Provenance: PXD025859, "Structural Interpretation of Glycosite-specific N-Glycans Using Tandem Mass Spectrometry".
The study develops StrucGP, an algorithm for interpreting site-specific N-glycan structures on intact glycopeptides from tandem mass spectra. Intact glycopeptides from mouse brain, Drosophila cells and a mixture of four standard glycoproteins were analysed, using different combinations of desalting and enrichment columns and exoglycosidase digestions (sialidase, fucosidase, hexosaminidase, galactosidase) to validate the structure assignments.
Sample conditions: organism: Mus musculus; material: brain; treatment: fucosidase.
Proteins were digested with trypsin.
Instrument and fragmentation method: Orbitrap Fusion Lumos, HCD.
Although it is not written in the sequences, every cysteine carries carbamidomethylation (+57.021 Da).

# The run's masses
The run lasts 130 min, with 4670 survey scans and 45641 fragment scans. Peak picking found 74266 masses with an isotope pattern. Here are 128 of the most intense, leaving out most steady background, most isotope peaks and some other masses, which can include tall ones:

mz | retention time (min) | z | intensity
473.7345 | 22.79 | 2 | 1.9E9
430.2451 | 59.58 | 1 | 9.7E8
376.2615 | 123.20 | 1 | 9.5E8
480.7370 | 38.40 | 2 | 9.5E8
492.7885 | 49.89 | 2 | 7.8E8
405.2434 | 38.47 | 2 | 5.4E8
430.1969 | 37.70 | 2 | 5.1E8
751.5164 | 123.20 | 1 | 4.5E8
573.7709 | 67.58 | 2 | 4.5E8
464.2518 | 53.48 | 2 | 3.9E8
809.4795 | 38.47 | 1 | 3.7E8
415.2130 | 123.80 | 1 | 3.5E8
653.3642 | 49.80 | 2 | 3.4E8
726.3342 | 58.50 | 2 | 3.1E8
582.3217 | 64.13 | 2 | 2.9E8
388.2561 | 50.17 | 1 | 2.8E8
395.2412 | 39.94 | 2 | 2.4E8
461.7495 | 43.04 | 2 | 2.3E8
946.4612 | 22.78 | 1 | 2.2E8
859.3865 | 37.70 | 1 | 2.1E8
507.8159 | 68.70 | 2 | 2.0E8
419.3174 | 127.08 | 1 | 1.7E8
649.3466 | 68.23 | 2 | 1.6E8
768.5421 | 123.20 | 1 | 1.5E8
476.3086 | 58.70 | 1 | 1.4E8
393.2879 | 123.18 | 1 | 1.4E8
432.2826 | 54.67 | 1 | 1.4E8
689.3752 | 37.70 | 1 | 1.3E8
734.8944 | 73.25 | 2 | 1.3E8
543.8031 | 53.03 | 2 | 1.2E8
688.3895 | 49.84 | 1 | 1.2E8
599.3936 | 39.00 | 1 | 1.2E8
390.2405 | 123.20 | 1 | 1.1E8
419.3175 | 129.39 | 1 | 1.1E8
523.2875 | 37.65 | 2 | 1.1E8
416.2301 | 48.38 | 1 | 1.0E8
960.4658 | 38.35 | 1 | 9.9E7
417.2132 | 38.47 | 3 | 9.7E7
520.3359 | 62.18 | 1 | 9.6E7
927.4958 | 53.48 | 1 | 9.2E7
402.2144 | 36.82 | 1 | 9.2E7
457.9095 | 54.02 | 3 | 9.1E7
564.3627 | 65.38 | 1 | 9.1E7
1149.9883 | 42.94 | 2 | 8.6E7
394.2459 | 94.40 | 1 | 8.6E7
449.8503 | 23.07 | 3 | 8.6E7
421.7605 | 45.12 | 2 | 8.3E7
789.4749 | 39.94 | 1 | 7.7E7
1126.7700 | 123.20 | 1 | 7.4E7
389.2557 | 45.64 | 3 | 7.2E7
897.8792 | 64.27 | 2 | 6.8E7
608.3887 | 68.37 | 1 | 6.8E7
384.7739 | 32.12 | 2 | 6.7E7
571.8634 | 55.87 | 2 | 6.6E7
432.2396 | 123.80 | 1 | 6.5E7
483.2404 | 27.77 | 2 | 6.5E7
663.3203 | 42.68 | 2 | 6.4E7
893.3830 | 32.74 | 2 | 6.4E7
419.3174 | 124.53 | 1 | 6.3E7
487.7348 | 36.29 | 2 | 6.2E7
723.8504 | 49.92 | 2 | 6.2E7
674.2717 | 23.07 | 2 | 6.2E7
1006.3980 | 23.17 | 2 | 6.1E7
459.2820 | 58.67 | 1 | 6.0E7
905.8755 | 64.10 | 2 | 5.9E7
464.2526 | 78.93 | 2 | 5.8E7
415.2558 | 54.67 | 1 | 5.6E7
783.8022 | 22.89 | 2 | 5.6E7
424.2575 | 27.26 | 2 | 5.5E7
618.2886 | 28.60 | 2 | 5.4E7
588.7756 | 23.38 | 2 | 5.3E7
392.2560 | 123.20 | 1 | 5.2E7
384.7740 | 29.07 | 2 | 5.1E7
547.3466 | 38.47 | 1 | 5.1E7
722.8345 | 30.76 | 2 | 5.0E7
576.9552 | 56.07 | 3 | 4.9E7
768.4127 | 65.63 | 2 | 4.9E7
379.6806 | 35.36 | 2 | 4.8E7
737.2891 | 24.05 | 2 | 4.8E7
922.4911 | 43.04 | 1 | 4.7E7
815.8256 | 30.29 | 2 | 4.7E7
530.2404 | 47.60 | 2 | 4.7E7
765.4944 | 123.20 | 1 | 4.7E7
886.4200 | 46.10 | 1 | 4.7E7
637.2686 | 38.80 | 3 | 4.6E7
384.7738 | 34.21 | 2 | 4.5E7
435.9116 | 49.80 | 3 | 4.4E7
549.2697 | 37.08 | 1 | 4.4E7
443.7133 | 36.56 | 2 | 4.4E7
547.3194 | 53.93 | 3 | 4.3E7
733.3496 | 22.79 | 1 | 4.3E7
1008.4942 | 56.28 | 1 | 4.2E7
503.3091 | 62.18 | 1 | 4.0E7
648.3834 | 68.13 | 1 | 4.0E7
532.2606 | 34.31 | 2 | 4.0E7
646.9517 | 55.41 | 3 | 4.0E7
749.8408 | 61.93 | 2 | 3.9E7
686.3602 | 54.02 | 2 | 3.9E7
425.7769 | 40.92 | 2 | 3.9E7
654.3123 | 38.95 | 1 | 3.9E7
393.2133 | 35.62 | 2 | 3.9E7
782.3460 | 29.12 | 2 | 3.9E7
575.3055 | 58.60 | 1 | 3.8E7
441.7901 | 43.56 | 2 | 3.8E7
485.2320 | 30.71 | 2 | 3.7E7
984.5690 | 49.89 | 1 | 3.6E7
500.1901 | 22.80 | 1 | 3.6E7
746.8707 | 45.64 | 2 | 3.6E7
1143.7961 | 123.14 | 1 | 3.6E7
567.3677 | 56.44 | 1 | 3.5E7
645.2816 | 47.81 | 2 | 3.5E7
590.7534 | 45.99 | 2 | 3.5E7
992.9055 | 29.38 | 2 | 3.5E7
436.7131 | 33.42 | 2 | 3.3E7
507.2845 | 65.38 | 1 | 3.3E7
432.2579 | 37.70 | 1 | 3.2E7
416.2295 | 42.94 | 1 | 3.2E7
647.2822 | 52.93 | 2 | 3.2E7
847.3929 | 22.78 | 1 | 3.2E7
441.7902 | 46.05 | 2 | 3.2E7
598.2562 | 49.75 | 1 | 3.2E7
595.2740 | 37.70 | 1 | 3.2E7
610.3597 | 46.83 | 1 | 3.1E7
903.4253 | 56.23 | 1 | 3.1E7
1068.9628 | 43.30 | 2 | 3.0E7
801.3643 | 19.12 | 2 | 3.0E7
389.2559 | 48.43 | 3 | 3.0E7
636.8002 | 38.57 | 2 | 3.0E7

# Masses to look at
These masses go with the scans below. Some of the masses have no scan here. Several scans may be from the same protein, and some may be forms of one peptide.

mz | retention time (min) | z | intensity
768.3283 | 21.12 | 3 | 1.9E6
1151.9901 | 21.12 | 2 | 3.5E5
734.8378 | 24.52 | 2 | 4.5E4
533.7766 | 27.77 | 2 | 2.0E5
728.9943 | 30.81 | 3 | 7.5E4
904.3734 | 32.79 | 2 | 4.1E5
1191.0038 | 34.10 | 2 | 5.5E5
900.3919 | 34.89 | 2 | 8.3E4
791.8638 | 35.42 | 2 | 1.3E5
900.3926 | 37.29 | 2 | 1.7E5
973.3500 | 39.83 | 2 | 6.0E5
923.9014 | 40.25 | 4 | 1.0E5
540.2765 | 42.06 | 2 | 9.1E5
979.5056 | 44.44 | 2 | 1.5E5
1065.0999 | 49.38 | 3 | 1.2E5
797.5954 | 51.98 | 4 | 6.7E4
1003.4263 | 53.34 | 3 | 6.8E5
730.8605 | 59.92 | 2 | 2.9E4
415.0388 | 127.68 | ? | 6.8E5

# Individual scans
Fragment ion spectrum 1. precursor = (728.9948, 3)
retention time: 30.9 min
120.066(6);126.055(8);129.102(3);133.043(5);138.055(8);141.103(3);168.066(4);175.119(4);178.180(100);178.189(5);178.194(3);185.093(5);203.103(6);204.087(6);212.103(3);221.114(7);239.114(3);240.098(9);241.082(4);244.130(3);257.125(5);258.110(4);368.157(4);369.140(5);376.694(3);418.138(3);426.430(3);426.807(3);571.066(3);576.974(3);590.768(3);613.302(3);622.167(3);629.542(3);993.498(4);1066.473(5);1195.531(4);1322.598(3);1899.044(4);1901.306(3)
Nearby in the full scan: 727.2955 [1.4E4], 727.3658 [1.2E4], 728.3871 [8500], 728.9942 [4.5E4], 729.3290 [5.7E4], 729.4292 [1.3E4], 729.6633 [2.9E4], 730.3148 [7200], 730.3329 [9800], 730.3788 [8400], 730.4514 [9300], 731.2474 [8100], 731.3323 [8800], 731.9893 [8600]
Possible identities:
1) AACEQLHQQQQQQQEETT (uncertain, 60%)
Source protein: Transcriptional activator protein Pur-alpha (Pura, P42669), if the peptide is right
Ions assigned:
120.066(6) (y1);126.055(8) (?);129.102(3) (?);133.043(5) (imm(C(cam)));138.055(8) (?);141.103(3) (?);168.066(4) (?);175.119(4) (?);178.180(100) (?);178.189(5) (?);178.194(3) (?);185.093(5) (?);203.103(6) (y2-H2O);204.087(6) (?);212.103(3) (?);221.114(7) (y2);239.114(3) (?);240.098(9) (?);241.082(4) (?);244.130(3) (?);257.125(5) (?);258.110(4) (?);368.157(4) (?);369.140(5) (?);376.694(3) (?);418.138(3) (?);426.430(3) (?);426.807(3) (?);571.066(3) (?);576.974(3) (?);590.768(3) (?);613.302(3) (?);622.167(3) (?);629.542(3) (?);993.498(4) (?);1066.473(5) (b9);1195.531(4) (?);1322.598(3) (b11);1899.044(4) (?);1901.306(3) (?)

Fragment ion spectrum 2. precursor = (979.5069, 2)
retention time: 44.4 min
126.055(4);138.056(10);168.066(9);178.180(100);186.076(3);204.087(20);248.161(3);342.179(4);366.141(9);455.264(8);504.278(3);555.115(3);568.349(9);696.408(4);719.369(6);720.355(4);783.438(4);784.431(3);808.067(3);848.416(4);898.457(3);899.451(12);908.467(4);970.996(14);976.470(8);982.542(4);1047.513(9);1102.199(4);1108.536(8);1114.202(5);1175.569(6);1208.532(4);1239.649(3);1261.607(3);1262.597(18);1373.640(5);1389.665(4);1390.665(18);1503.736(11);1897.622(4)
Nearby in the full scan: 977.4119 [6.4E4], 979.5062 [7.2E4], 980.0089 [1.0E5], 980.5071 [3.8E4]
Possible identities:
1) AAAQLLQSQAQQ(deam)SGAQQTK (probable, 90%)
Source protein: Septin-11 (Septin11, Q8C1B7)
Ions assigned:
126.055(4) (?);138.056(10) (?);168.066(9) (?);178.180(100) (?);186.076(3) (?);204.087(20) (?);248.161(3) (y2);342.179(4) (b4);366.141(9) (?);455.264(8) (b5);504.278(3) (y4);555.115(3) (?);568.349(9) (b6);696.408(4) (b7);719.369(6) (y7);720.355(4) (?);783.438(4) (b8);784.431(3) (?);808.067(3) (?);848.416(4) (y8);898.457(3) (?);899.451(12) (y17-H2O++);908.467(4) (y17++);970.996(14) (p-NH3++);976.470(8) (y9);982.542(4) (b10);1047.513(9) (y10);1102.199(4) (?);1108.536(8) (?);1114.202(5) (?);1175.569(6) (y11);1208.532(4) (?);1239.649(3) (b12);1261.607(3) (?);1262.597(18) (y12);1373.640(5) (y13-NH3);1389.665(4) (?);1390.665(18) (y13);1503.736(11) (y14);1897.622(4) (?)

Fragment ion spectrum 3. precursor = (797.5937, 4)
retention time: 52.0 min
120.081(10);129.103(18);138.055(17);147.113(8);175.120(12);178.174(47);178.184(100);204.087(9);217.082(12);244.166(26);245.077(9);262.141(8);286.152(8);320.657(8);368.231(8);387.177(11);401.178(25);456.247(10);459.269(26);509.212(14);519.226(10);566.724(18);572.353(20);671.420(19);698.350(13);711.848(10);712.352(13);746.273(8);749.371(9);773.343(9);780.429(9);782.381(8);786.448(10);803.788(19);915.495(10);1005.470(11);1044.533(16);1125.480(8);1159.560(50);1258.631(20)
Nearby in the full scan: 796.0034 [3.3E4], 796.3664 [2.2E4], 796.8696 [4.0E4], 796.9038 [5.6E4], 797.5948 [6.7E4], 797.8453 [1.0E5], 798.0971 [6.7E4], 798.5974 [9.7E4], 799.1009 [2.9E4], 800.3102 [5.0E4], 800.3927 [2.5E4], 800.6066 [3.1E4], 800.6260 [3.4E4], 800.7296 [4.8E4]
Possible identities:
1) REDKEDEDDEDDDVSHVDEEDVLGVQR (secure, 99%)
Source protein: Peroxisomal membrane protein PEX14 (Pex14, Q9R0A0)
Ions assigned:
120.081(10) (?);129.103(18) (?);138.055(17) (?);147.113(8) (?);175.120(12) (y1);178.174(47) (?);178.184(100) (?);204.087(9) (?);217.082(12) (internal ED-CO);244.166(26) (?);245.077(9) (internal ED);262.141(8) (?);286.152(8) (b2);320.657(8) (b5-H2O++);368.231(8) (?);387.177(11) (b6++);401.178(25) (b3);456.247(10) (?);459.269(26) (y4);509.212(14) (b8++);519.226(10) (?);566.724(18) (b9++);572.353(20) (y5);671.420(19) (y6);698.350(13) (y12++);711.848(10) (?);712.352(13) (?);746.273(8) (b12++);749.371(9) (?);773.343(9) (b6);780.429(9) (?);782.381(8) (?);786.448(10) (y7);803.788(19) (b13++);915.495(10) (y8);1005.470(11) (?);1044.533(16) (y9);1125.480(8) (?);1159.560(50) (y10);1258.631(20) (y11)

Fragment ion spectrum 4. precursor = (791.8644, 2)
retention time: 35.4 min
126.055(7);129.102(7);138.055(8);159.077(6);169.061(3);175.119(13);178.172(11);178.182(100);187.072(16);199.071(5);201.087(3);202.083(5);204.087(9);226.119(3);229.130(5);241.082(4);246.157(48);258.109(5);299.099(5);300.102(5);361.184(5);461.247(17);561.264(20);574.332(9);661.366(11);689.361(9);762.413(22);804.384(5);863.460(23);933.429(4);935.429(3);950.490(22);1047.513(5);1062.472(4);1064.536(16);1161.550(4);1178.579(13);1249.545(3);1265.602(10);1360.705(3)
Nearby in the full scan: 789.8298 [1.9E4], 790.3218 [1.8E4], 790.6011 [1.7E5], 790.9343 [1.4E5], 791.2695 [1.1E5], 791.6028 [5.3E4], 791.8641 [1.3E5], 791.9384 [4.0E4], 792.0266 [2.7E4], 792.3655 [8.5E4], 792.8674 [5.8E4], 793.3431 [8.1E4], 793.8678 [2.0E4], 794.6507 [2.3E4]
Possible identities:
1) EGMSNNSTTSISQAR (secure, 99%)
Source protein: Guanine nucleotide-binding protein G(I)/G(S)/G(O) subunit gamma-4 (Gng4, P50153)
Ions assigned:
126.055(7) (?);129.102(7) (?);138.055(8) (?);159.077(6) (a2);169.061(3) (b2-H2O);175.119(13) (y1);178.172(11) (?);178.182(100) (?);187.072(16) (b2);199.071(5) (?);201.087(3) (?);202.083(5) (internal SN);204.087(9) (?);226.119(3) (?);229.130(5) (y2-NH3);241.082(4) (?);246.157(48) (y2);258.109(5) (?);299.099(5) (?);300.102(5) (b3-H2O);361.184(5) (?);461.247(17) (y4);561.264(20) (?);574.332(9) (y5);661.366(11) (y6);689.361(9) (?);762.413(22) (y7);804.384(5) (?);863.460(23) (y8);933.429(4) (?);935.429(3) (?);950.490(22) (y9);1047.513(5) (y10-NH3);1062.472(4) (?);1064.536(16) (y10);1161.550(4) (y11-NH3);1178.579(13) (y11);1249.545(3) (?);1265.602(10) (y12);1360.705(3) (?)

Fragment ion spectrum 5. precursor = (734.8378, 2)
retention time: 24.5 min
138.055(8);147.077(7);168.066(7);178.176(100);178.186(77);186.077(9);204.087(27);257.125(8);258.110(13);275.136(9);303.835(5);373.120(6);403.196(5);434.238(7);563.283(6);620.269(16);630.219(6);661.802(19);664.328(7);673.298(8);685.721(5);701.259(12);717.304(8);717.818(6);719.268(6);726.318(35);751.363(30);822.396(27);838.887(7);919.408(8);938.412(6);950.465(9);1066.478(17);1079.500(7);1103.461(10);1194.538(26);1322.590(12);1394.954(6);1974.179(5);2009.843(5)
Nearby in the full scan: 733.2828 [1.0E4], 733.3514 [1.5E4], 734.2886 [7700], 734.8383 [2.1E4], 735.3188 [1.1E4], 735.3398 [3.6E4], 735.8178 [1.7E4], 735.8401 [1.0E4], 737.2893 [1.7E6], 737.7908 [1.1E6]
Possible identities:
1) AACEQLHQQQQQ (probable, 90%)
Source protein: Transcriptional activator protein Pur-alpha (Pura, P42669)
Ions assigned:
138.055(8) (?);147.077(7) (y1);168.066(7) (?);178.176(100) (?);178.186(77) (?);186.077(9) (?);204.087(27) (?);257.125(8) (y2-H2O);258.110(13) (y2-NH3);275.136(9) (y2);303.835(5) (?);373.120(6) (?);403.196(5) (y3);434.238(7) (?);563.283(6) (?);620.269(16) (?);630.219(6) (?);661.802(19) (b11++);664.328(7) (?);673.298(8) (b6);685.721(5) (?);701.259(12) (?);717.304(8) (?);717.818(6) (?);719.268(6) (?);726.318(35) (p-NH3++);751.363(30) (?);822.396(27) (?);838.887(7) (?);919.408(8) (?);938.412(6) (b8);950.465(9) (?);1066.478(17) (b9);1079.500(7) (?);1103.461(10) (?);1194.538(26) (b10);1322.590(12) (b11);1394.954(6) (?);1974.179(5) (?);2009.843(5) (?)

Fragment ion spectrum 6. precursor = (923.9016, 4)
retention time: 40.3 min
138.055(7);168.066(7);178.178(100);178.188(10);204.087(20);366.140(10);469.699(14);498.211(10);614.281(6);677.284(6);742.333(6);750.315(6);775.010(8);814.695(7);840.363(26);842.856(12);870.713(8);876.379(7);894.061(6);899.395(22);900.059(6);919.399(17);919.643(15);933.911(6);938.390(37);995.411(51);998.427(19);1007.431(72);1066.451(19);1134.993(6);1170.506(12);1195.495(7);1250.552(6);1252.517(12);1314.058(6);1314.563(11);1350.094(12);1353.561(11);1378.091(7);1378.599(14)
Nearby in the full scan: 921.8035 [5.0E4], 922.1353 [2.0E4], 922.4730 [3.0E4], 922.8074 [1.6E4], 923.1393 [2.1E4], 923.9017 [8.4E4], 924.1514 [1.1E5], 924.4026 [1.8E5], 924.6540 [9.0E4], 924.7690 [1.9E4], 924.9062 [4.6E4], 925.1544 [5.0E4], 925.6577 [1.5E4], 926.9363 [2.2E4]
Possible identities:
1) GHTGFSSNSEHGTEAGQISEPGTATGEAGPSCSSASDK (probable, 90%)
Source protein: Protein phosphatase 1G (Ppm1g, Q61074)
Ions assigned:
138.055(7) (?);168.066(7) (?);178.178(100) (?);178.188(10) (?);204.087(20) (?);366.140(10) (?);469.699(14) (y9++);498.211(10) (y10++);614.281(6) (?);677.284(6) (y14++);742.333(6) (?);750.315(6) (b15++);775.010(8) (?);814.695(7) (?);840.363(26) (y18++);842.856(12) (b17++);870.713(8) (?);876.379(7) (b27+++);894.061(6) (?);899.395(22) (b18++);900.059(6) (b28+++);919.399(17) (p-H2O++++);919.643(15) (p-NH3++++);933.911(6) (b19-H2O++);938.390(37) (y9);995.411(51) (y10);998.427(19) (b20-H2O++);1007.431(72) (b20++);1066.451(19) (y11);1134.993(6) (b23++);1170.506(12) (b24++);1195.495(7) (y12);1250.552(6) (?);1252.517(12) (y13);1314.058(6) (b27++);1314.563(11) (b27++ isotope);1350.094(12) (?);1353.561(11) (y14);1378.091(7) (b29++);1378.599(14) (b29++ isotope)

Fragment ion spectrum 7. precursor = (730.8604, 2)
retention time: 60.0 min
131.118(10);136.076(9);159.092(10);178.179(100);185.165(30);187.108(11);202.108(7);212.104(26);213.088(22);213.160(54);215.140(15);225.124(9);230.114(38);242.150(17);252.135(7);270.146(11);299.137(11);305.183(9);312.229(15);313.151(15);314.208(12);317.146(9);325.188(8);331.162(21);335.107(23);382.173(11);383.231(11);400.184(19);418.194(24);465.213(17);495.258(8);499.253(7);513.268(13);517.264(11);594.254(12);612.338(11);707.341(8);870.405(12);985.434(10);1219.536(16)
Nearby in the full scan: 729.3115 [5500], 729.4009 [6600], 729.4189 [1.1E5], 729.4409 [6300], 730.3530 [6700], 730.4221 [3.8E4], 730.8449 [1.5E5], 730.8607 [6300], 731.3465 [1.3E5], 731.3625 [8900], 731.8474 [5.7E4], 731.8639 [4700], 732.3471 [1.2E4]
Possible identities:
1) IKAYDYLECSAK (probable, 90%)
Source protein: a variant or close relative of Rho-related GTP-binding protein RhoB (Rhob, P62746)
Ions assigned:
131.118(10) (?);136.076(9) (imm(Y));159.092(10) (?);178.179(100) (?);185.165(30) (?);187.108(11) (?);202.108(7) (?);212.104(26) (?);213.088(22) (?);213.160(54) (?);215.140(15) (?);225.124(9) (?);230.114(38) (?);242.150(17) (?);252.135(7) (?);270.146(11) (?);299.137(11) (?);305.183(9) (y3);312.229(15) (?);313.151(15) (?);314.208(12) (?);317.146(9) (?);325.188(8) (?);331.162(21) (?);335.107(23) (?);382.173(11) (?);383.231(11) (?);400.184(19) (?);418.194(24) (?);465.213(17) (y4);495.258(8) (?);499.253(7) (?);513.268(13) (?);517.264(11) (?);594.254(12) (y5);612.338(11) (?);707.341(8) (y6);870.405(12) (y7);985.434(10) (y8);1219.536(16) (y10)

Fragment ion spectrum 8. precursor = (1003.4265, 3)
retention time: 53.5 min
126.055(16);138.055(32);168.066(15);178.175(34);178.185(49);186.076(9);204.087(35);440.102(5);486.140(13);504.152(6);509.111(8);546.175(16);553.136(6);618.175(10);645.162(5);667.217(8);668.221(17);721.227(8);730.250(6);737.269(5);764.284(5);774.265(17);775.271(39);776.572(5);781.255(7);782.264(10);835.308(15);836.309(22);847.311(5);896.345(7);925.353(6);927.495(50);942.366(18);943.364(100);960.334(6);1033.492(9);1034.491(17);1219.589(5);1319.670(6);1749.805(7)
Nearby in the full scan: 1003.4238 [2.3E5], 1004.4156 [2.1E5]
Possible identities: none found

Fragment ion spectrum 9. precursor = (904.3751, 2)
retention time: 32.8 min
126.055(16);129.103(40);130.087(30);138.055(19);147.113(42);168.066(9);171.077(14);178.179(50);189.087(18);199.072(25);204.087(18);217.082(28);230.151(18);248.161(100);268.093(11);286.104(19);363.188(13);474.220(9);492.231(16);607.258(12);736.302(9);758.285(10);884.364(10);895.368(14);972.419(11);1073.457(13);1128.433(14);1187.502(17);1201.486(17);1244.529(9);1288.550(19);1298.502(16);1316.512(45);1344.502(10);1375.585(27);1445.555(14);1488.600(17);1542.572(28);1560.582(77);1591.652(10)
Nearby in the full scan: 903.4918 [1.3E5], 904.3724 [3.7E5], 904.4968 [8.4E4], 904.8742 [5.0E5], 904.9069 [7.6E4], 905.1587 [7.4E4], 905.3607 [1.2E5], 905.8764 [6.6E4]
Possible identities:
1) ESSESTNTTIEDEDTK with a sodium ion in place of a proton (+21.982 Da); the site is not settled (probable, 90%)
Source protein: Calcium/calmodulin-dependent protein kinase type II subunit alpha (Camk2a, P11798)
Ions assigned:
126.055(16) (?);129.103(40) (y1-H2O);130.087(30) (y1-NH3);138.055(19) (?);147.113(42) (y1);168.066(9) (?);171.077(14) (?);178.179(50) (?);189.087(18) (a2);199.072(25) (b2-H2O);204.087(18) (?);217.082(28) (b2);230.151(18) (y2-H2O);248.161(100) (y2);268.093(11) (?);286.104(19) (b3-H2O);363.188(13) (y3);474.220(9) (y4-H2O);492.231(16) (y4);607.258(12) (y5);736.302(9) (?);758.285(10) (y6);884.364(10) (?);895.368(14) (p-H2O++);972.419(11) (y8);1073.457(13) (y9);1128.433(14) (?);1187.502(17) (y10);1201.486(17) (b11);1244.529(9) (?);1288.550(19) (y11);1298.502(16) (b12-H2O);1316.512(45) (b12);1344.502(10) (?);1375.585(27) (y12);1445.555(14) (b13);1488.600(17) (?);1542.572(28) (b14-H2O);1560.582(77) (b14);1591.652(10) (y14)

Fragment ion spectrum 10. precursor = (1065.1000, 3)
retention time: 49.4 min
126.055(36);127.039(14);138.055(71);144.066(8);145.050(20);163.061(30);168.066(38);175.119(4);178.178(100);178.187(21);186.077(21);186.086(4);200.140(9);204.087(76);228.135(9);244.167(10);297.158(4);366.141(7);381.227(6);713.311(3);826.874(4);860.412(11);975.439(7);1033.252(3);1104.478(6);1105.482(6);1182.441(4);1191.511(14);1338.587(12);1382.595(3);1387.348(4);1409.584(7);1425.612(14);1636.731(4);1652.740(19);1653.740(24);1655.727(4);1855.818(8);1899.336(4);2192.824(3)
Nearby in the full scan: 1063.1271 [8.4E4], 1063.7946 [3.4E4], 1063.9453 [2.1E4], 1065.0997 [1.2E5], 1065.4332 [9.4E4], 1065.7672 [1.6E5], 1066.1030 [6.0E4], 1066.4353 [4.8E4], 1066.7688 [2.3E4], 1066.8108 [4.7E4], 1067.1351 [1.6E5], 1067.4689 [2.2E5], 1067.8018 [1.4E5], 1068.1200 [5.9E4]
Possible identities:
1) N(HexNAc2Hex7)LSFSEDGYQMHPK (probable, 90%)
Source protein: Glutamate receptor ionotropic, NMDA 2B (Grin2b, Q01097)
Ions assigned:
126.055(36) (?);127.039(14) (?);138.055(71) (HexNAc fragment oxonium);144.066(8) (HexNAc fragment oxonium);145.050(20) (?);163.061(30) (?);168.066(38) (HexNAc-2H2O oxonium);175.119(4) (?);178.178(100) (?);178.187(21) (?);186.077(21) (HexNAc-H2O oxonium);186.086(4) (?);200.140(9) (a2);204.087(76) (HexNAc oxonium);228.135(9) (b2);244.167(10) (y2);297.158(4) (b3-H2O);366.141(7) (HexHexNAc oxonium);381.227(6) (y3);713.311(3) (y12++);826.874(4) (Y0++);860.412(11) (y7);975.439(7) (y8);1033.252(3) (?);1104.478(6) (y9);1105.482(6) (y9 isotope);1182.441(4) (?);1191.511(14) (y10);1338.587(12) (y11);1382.595(3) (?);1387.348(4) (?);1409.584(7) (b12);1425.612(14) (y12);1636.731(4) (?);1652.740(19) (Y0);1653.740(24) (Y0 isotope);1655.727(4) (?);1855.818(8) (Y1);1899.336(4) (?);2192.824(3) (?)

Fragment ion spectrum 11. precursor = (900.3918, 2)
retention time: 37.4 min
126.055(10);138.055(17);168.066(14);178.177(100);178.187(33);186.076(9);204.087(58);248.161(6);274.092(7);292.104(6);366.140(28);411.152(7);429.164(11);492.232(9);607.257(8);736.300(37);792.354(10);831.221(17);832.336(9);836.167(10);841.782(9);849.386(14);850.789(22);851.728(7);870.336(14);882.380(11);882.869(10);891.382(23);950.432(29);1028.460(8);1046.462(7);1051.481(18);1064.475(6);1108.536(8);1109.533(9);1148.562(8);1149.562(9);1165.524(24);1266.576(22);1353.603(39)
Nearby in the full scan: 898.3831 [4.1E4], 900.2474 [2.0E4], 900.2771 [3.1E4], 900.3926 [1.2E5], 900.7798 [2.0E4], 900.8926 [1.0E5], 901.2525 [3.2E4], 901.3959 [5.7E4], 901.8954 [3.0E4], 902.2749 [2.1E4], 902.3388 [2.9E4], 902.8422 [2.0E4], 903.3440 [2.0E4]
Against scan 9, the neutral mass is about 7.97 Da lighter. The peaks in common include scan 9's y2, y4 and y5.
Possible identities:
1) ESSE(me)STNTTIEDEDTK (favoured, 70%)
2) E(me)SSESTNTTIEDEDTK (outside chance, 20%)
The doubt is over which residue is modified.
Source protein: Calcium/calmodulin-dependent protein kinase type II subunit alpha (Camk2a, P11798)
Ions assigned (best match):
126.055(10) (?);138.055(17) (?);168.066(14) (?);178.177(100) (?);178.187(33) (?);186.076(9) (?);204.087(58) (?);248.161(6) (y2);274.092(7) (?);292.104(6) (?);366.140(28) (?);411.152(7) (?);429.164(11) (b4-H2O);492.232(9) (y4);607.257(8) (y5);736.300(37) (y6);792.354(10) (y14++);831.221(17) (?);832.336(9) (b8-H2O);836.167(10) (?);841.782(9) (?);849.386(14) (y7);850.789(22) (?);851.728(7) (?);870.336(14) (?);882.380(11) (?);882.869(10) (?);891.382(23) (p-H2O++);950.432(29) (y8);1028.460(8) (?);1046.462(7) (b10-H2O);1051.481(18) (y9);1064.475(6) (b10);1108.536(8) (?);1109.533(9) (?);1148.562(8) (?);1149.562(9) (?);1165.524(24) (y10);1266.576(22) (y11);1353.603(39) (y12)

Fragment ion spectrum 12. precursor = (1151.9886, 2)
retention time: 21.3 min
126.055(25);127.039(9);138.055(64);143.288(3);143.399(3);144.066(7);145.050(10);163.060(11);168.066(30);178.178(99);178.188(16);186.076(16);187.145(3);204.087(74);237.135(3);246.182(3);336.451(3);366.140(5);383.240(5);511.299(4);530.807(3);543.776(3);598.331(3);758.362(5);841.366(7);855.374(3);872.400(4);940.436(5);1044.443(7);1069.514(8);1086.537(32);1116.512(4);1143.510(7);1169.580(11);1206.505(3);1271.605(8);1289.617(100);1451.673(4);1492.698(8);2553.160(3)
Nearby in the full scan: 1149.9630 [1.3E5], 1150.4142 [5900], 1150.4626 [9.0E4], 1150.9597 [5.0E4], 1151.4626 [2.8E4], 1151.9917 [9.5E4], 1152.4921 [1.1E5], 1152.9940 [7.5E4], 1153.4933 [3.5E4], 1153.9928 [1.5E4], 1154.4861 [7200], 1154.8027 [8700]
Possible identities:
1) TLN(HexNAc2Hex5)CSGAHVK (probable, 90%)
Source protein: Disintegrin and metalloproteinase domain-containing protein 22 (Adam22, Q9R1V6)
Ions assigned:
126.055(25) (?);127.039(9) (?);138.055(64) (HexNAc fragment oxonium);143.288(3) (?);143.399(3) (?);144.066(7) (HexNAc fragment oxonium);145.050(10) (?);163.060(11) (?);168.066(30) (HexNAc-2H2O oxonium);178.178(99) (?);178.188(16) (?);186.076(16) (HexNAc-H2O oxonium);187.145(3) (a2);204.087(74) (HexNAc oxonium);237.135(3) (internal HV);246.182(3) (y2);336.451(3) (?);366.140(5) (HexHexNAc oxonium);383.240(5) (y3);511.299(4) (y5);530.807(3) (?);543.776(3) (Y0++);598.331(3) (y6);758.362(5) (y7);841.366(7) (b8);855.374(3) (y8-NH3);872.400(4) (y8);940.436(5) (b9);1044.443(7) (?);1069.514(8) (?);1086.537(32) (Y0);1116.512(4) (?);1143.510(7) (?);1169.580(11) (?);1206.505(3) (?);1271.605(8) (?);1289.617(100) (Y1);1451.673(4) (?);1492.698(8) (Y2);2553.160(3) (?)

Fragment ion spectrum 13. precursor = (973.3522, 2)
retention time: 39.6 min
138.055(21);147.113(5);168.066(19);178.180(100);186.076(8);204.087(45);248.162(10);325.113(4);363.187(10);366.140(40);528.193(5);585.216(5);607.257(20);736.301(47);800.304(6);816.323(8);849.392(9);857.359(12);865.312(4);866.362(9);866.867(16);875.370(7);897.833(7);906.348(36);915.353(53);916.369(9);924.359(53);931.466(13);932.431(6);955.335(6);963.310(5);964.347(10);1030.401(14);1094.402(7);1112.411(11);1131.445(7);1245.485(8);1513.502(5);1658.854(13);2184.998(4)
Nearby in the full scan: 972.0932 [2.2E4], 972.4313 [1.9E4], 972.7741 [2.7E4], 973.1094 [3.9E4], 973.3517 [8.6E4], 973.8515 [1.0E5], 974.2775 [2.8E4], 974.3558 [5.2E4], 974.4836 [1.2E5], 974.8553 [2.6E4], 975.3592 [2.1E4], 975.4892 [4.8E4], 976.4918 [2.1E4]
Possible identities:
1) ESSES(ph)TNTT(ph)IEDEDTK (uncertain, 40%)
2) ESS(ph)ESTNTT(ph)IEDEDTK (uncertain, 40%)
The doubt is over which residue is modified.
Source protein: Calcium/calmodulin-dependent protein kinase type II subunit alpha (Camk2a, P11798)
Ions assigned (best match):
138.055(21) (?);147.113(5) (y1);168.066(19) (?);178.180(100) (?);186.076(8) (?);204.087(45) (?);248.162(10) (y2);325.113(4) (?);363.187(10) (y3);366.140(40) (?);528.193(5) (?);585.216(5) (?);607.257(20) (y5);736.301(47) (y6);800.304(6) (?);816.323(8) (y14-H3PO4++);849.392(9) (y7);857.359(12) (?);865.312(4) (y14++);866.362(9) (?);866.867(16) (?);875.370(7) (?);897.833(7) (?);906.348(36) (?);915.353(53) (?);916.369(9) (?);924.359(53) (p-H3PO4++);931.466(13) (?);932.431(6) (y8-H3PO4);955.335(6) (?);963.310(5) (?);964.347(10) (p-H2O++);1030.401(14) (y8);1094.402(7) (?);1112.411(11) (b10-H3PO4);1131.445(7) (y9);1245.485(8) (y10);1513.502(5) (?);1658.854(13) (?);2184.998(4) (?)

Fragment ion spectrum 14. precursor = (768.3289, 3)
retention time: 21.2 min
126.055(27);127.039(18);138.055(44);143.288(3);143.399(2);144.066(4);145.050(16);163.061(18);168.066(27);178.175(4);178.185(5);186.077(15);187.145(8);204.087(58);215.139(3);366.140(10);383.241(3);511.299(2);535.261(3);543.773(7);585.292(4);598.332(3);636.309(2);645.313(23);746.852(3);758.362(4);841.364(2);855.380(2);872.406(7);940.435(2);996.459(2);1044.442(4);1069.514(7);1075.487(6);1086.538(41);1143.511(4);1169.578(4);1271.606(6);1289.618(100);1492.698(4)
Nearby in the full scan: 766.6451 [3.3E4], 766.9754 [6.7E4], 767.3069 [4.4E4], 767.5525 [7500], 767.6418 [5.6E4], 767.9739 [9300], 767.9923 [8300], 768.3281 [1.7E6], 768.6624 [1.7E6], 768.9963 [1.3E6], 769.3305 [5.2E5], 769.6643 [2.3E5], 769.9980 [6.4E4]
Possible identities:
1) TLN(HexNAc2Hex5)CSGAHVK (probable, 90%)
Source protein: Disintegrin and metalloproteinase domain-containing protein 22 (Adam22, Q9R1V6)
Ions assigned:
126.055(27) (?);127.039(18) (?);138.055(44) (HexNAc fragment oxonium);143.288(3) (?);143.399(2) (?);144.066(4) (HexNAc fragment oxonium);145.050(16) (?);163.061(18) (?);168.066(27) (HexNAc-2H2O oxonium);178.175(4) (?);178.185(5) (?);186.077(15) (HexNAc-H2O oxonium);187.145(8) (a2);204.087(58) (HexNAc oxonium);215.139(3) (b2);366.140(10) (HexHexNAc oxonium);383.241(3) (y3);511.299(2) (y5);535.261(3) (?);543.773(7) (Y0++);585.292(4) (?);598.332(3) (y6);636.309(2) (?);645.313(23) (Y1++);746.852(3) (Y2++);758.362(4) (y7);841.364(2) (b8);855.380(2) (y8-NH3);872.406(7) (y8);940.435(2) (b9);996.459(2) (?);1044.442(4) (?);1069.514(7) (?);1075.487(6) (?);1086.538(41) (Y0);1143.511(4) (?);1169.578(4) (?);1271.606(6) (?);1289.618(100) (Y1);1492.698(4) (Y2)

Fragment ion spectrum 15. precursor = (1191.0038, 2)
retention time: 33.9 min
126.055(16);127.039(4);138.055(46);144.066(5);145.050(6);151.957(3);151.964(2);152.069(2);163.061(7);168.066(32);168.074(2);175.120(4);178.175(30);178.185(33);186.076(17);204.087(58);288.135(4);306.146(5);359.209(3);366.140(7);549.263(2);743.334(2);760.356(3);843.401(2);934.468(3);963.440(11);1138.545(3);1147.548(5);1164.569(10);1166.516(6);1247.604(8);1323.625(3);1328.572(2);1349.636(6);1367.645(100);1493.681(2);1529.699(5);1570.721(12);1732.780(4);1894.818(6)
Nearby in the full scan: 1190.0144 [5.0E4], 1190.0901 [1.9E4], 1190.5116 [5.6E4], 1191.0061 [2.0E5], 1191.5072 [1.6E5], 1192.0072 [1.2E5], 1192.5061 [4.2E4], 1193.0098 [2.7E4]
Possible identities:
1) FGTVPN(HexNAc2Hex5)GSTER (probable, 90%)
Source protein: Glutamate receptor ionotropic, NMDA 2B (Grin2b, Q01097) (or a close relative)
Ions assigned:
126.055(16) (?);127.039(4) (?);138.055(46) (HexNAc fragment oxonium);144.066(5) (HexNAc fragment oxonium);145.050(6) (?);151.957(3) (?);151.964(2) (?);152.069(2) (?);163.061(7) (?);168.066(32) (HexNAc-2H2O oxonium);168.074(2) (?);175.120(4) (y1);178.175(30) (?);178.185(33) (?);186.076(17) (HexNAc-H2O oxonium);204.087(58) (HexNAc oxonium);288.135(4) (b3-H2O);306.146(5) (b3);359.209(3) (?);366.140(7) (HexHexNAc oxonium);549.263(2) (y5);743.334(2) (b8-NH3);760.356(3) (b8);843.401(2) (b9-H2O);934.468(3) (?);963.440(11) (?);1138.545(3) (?);1147.548(5) (?);1164.569(10) (Y0);1166.516(6) (?);1247.604(8) (?);1323.625(3) (?);1328.572(2) (?);1349.636(6) (?);1367.645(100) (Y1);1493.681(2) (?);1529.699(5) (?);1570.721(12) (Y2);1732.780(4) (Y3);1894.818(6) (Y4)

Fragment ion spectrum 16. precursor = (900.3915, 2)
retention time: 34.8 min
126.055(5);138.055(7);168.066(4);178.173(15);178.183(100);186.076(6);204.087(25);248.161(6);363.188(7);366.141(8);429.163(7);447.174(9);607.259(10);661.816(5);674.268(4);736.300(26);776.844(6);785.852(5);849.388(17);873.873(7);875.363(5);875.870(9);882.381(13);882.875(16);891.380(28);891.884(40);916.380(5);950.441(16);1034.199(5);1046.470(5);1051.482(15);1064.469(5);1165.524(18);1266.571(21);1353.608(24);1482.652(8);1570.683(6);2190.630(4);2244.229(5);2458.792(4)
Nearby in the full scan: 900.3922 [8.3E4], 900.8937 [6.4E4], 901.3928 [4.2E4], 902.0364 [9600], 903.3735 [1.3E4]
Relative to scan 9, the neutral mass is about 7.97 Da lighter. The peaks in common include scan 9's y2, y3 and y5.
Possible identities:
1) E(me)SSESTNTTIEDEDTK (probable, 85%)
Source protein: Calcium/calmodulin-dependent protein kinase type II subunit alpha (Camk2a, P11798)
Ions assigned:
126.055(5) (?);138.055(7) (?);168.066(4) (?);178.173(15) (?);178.183(100) (?);186.076(6) (?);204.087(25) (?);248.161(6) (y2);363.188(7) (y3);366.141(8) (?);429.163(7) (b4-H2O);447.174(9) (b4);607.259(10) (y5);661.816(5) (?);674.268(4) (?);736.300(26) (y6);776.844(6) (?);785.852(5) (?);849.388(17) (y7);873.873(7) (?);875.363(5) (?);875.870(9) (?);882.381(13) (?);882.875(16) (?);891.380(28) (p-H2O++);891.884(40) (p-NH3++);916.380(5) (?);950.441(16) (y8);1034.199(5) (?);1046.470(5) (b10-H2O);1051.482(15) (y9);1064.469(5) (b10);1165.524(18) (y10);1266.571(21) (y11);1353.608(24) (y12);1482.652(8) (y13);1570.683(6) (?);2190.630(4) (?);2244.229(5) (?);2458.792(4) (?)

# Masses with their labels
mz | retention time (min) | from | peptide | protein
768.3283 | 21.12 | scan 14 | TLN(HexNAc2Hex5)CSGAHVK | Adam22
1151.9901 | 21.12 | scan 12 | TLN(HexNAc2Hex5)CSGAHVK | Adam22
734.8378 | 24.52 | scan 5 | AACEQLHQQQQQ | Pura
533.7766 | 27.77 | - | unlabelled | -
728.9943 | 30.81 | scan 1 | AACEQLHQQQQQQQEETT (uncertain) | Pura, if the peptide is right
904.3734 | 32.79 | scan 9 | ESSESTNTTIEDEDTK with a sodium ion in place of a proton (+21.982 Da); the site is not settled | Camk2a
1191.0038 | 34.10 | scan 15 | FGTVPN(HexNAc2Hex5)GSTER | Grin2b (or a close relative)
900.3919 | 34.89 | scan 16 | E(me)SSESTNTTIEDEDTK | Camk2a
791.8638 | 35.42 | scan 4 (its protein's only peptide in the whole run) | EGMSNNSTTSISQAR | Gng4 (rests on one peptide)
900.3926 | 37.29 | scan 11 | ESSE(me)STNTTIEDEDTK (site uncertain) | Camk2a
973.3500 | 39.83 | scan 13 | ESSES(ph)TNTT(ph)IEDEDTK (site uncertain) | Camk2a
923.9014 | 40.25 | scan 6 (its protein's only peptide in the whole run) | GHTGFSSNSEHGTEAGQISEPGTATGEAGPSCSSASDK | Ppm1g (rests on one peptide)
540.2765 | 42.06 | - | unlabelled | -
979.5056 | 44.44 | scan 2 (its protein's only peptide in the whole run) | AAAQLLQSQAQQ(deam)SGAQQTK | Septin11 (rests on one peptide)
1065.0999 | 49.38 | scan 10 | N(HexNAc2Hex7)LSFSEDGYQMHPK | Grin2b
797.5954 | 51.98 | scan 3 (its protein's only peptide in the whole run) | REDKEDEDDEDDDVSHVDEEDVLGVQR | Pex14 (rests on one peptide)
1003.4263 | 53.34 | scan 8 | unlabelled | -
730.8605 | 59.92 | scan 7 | IKAYDYLECSAK | a variant or close relative of Rhob
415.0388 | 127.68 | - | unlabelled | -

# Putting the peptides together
- Scans 10 and 15: 2 peptides of Glutamate receptor ionotropic, NMDA 2B (Grin2b, Q01097). These scans cover residues 348-361 and 683-693 of its 1482 residues. 1 of the peptides could also come from a close relative.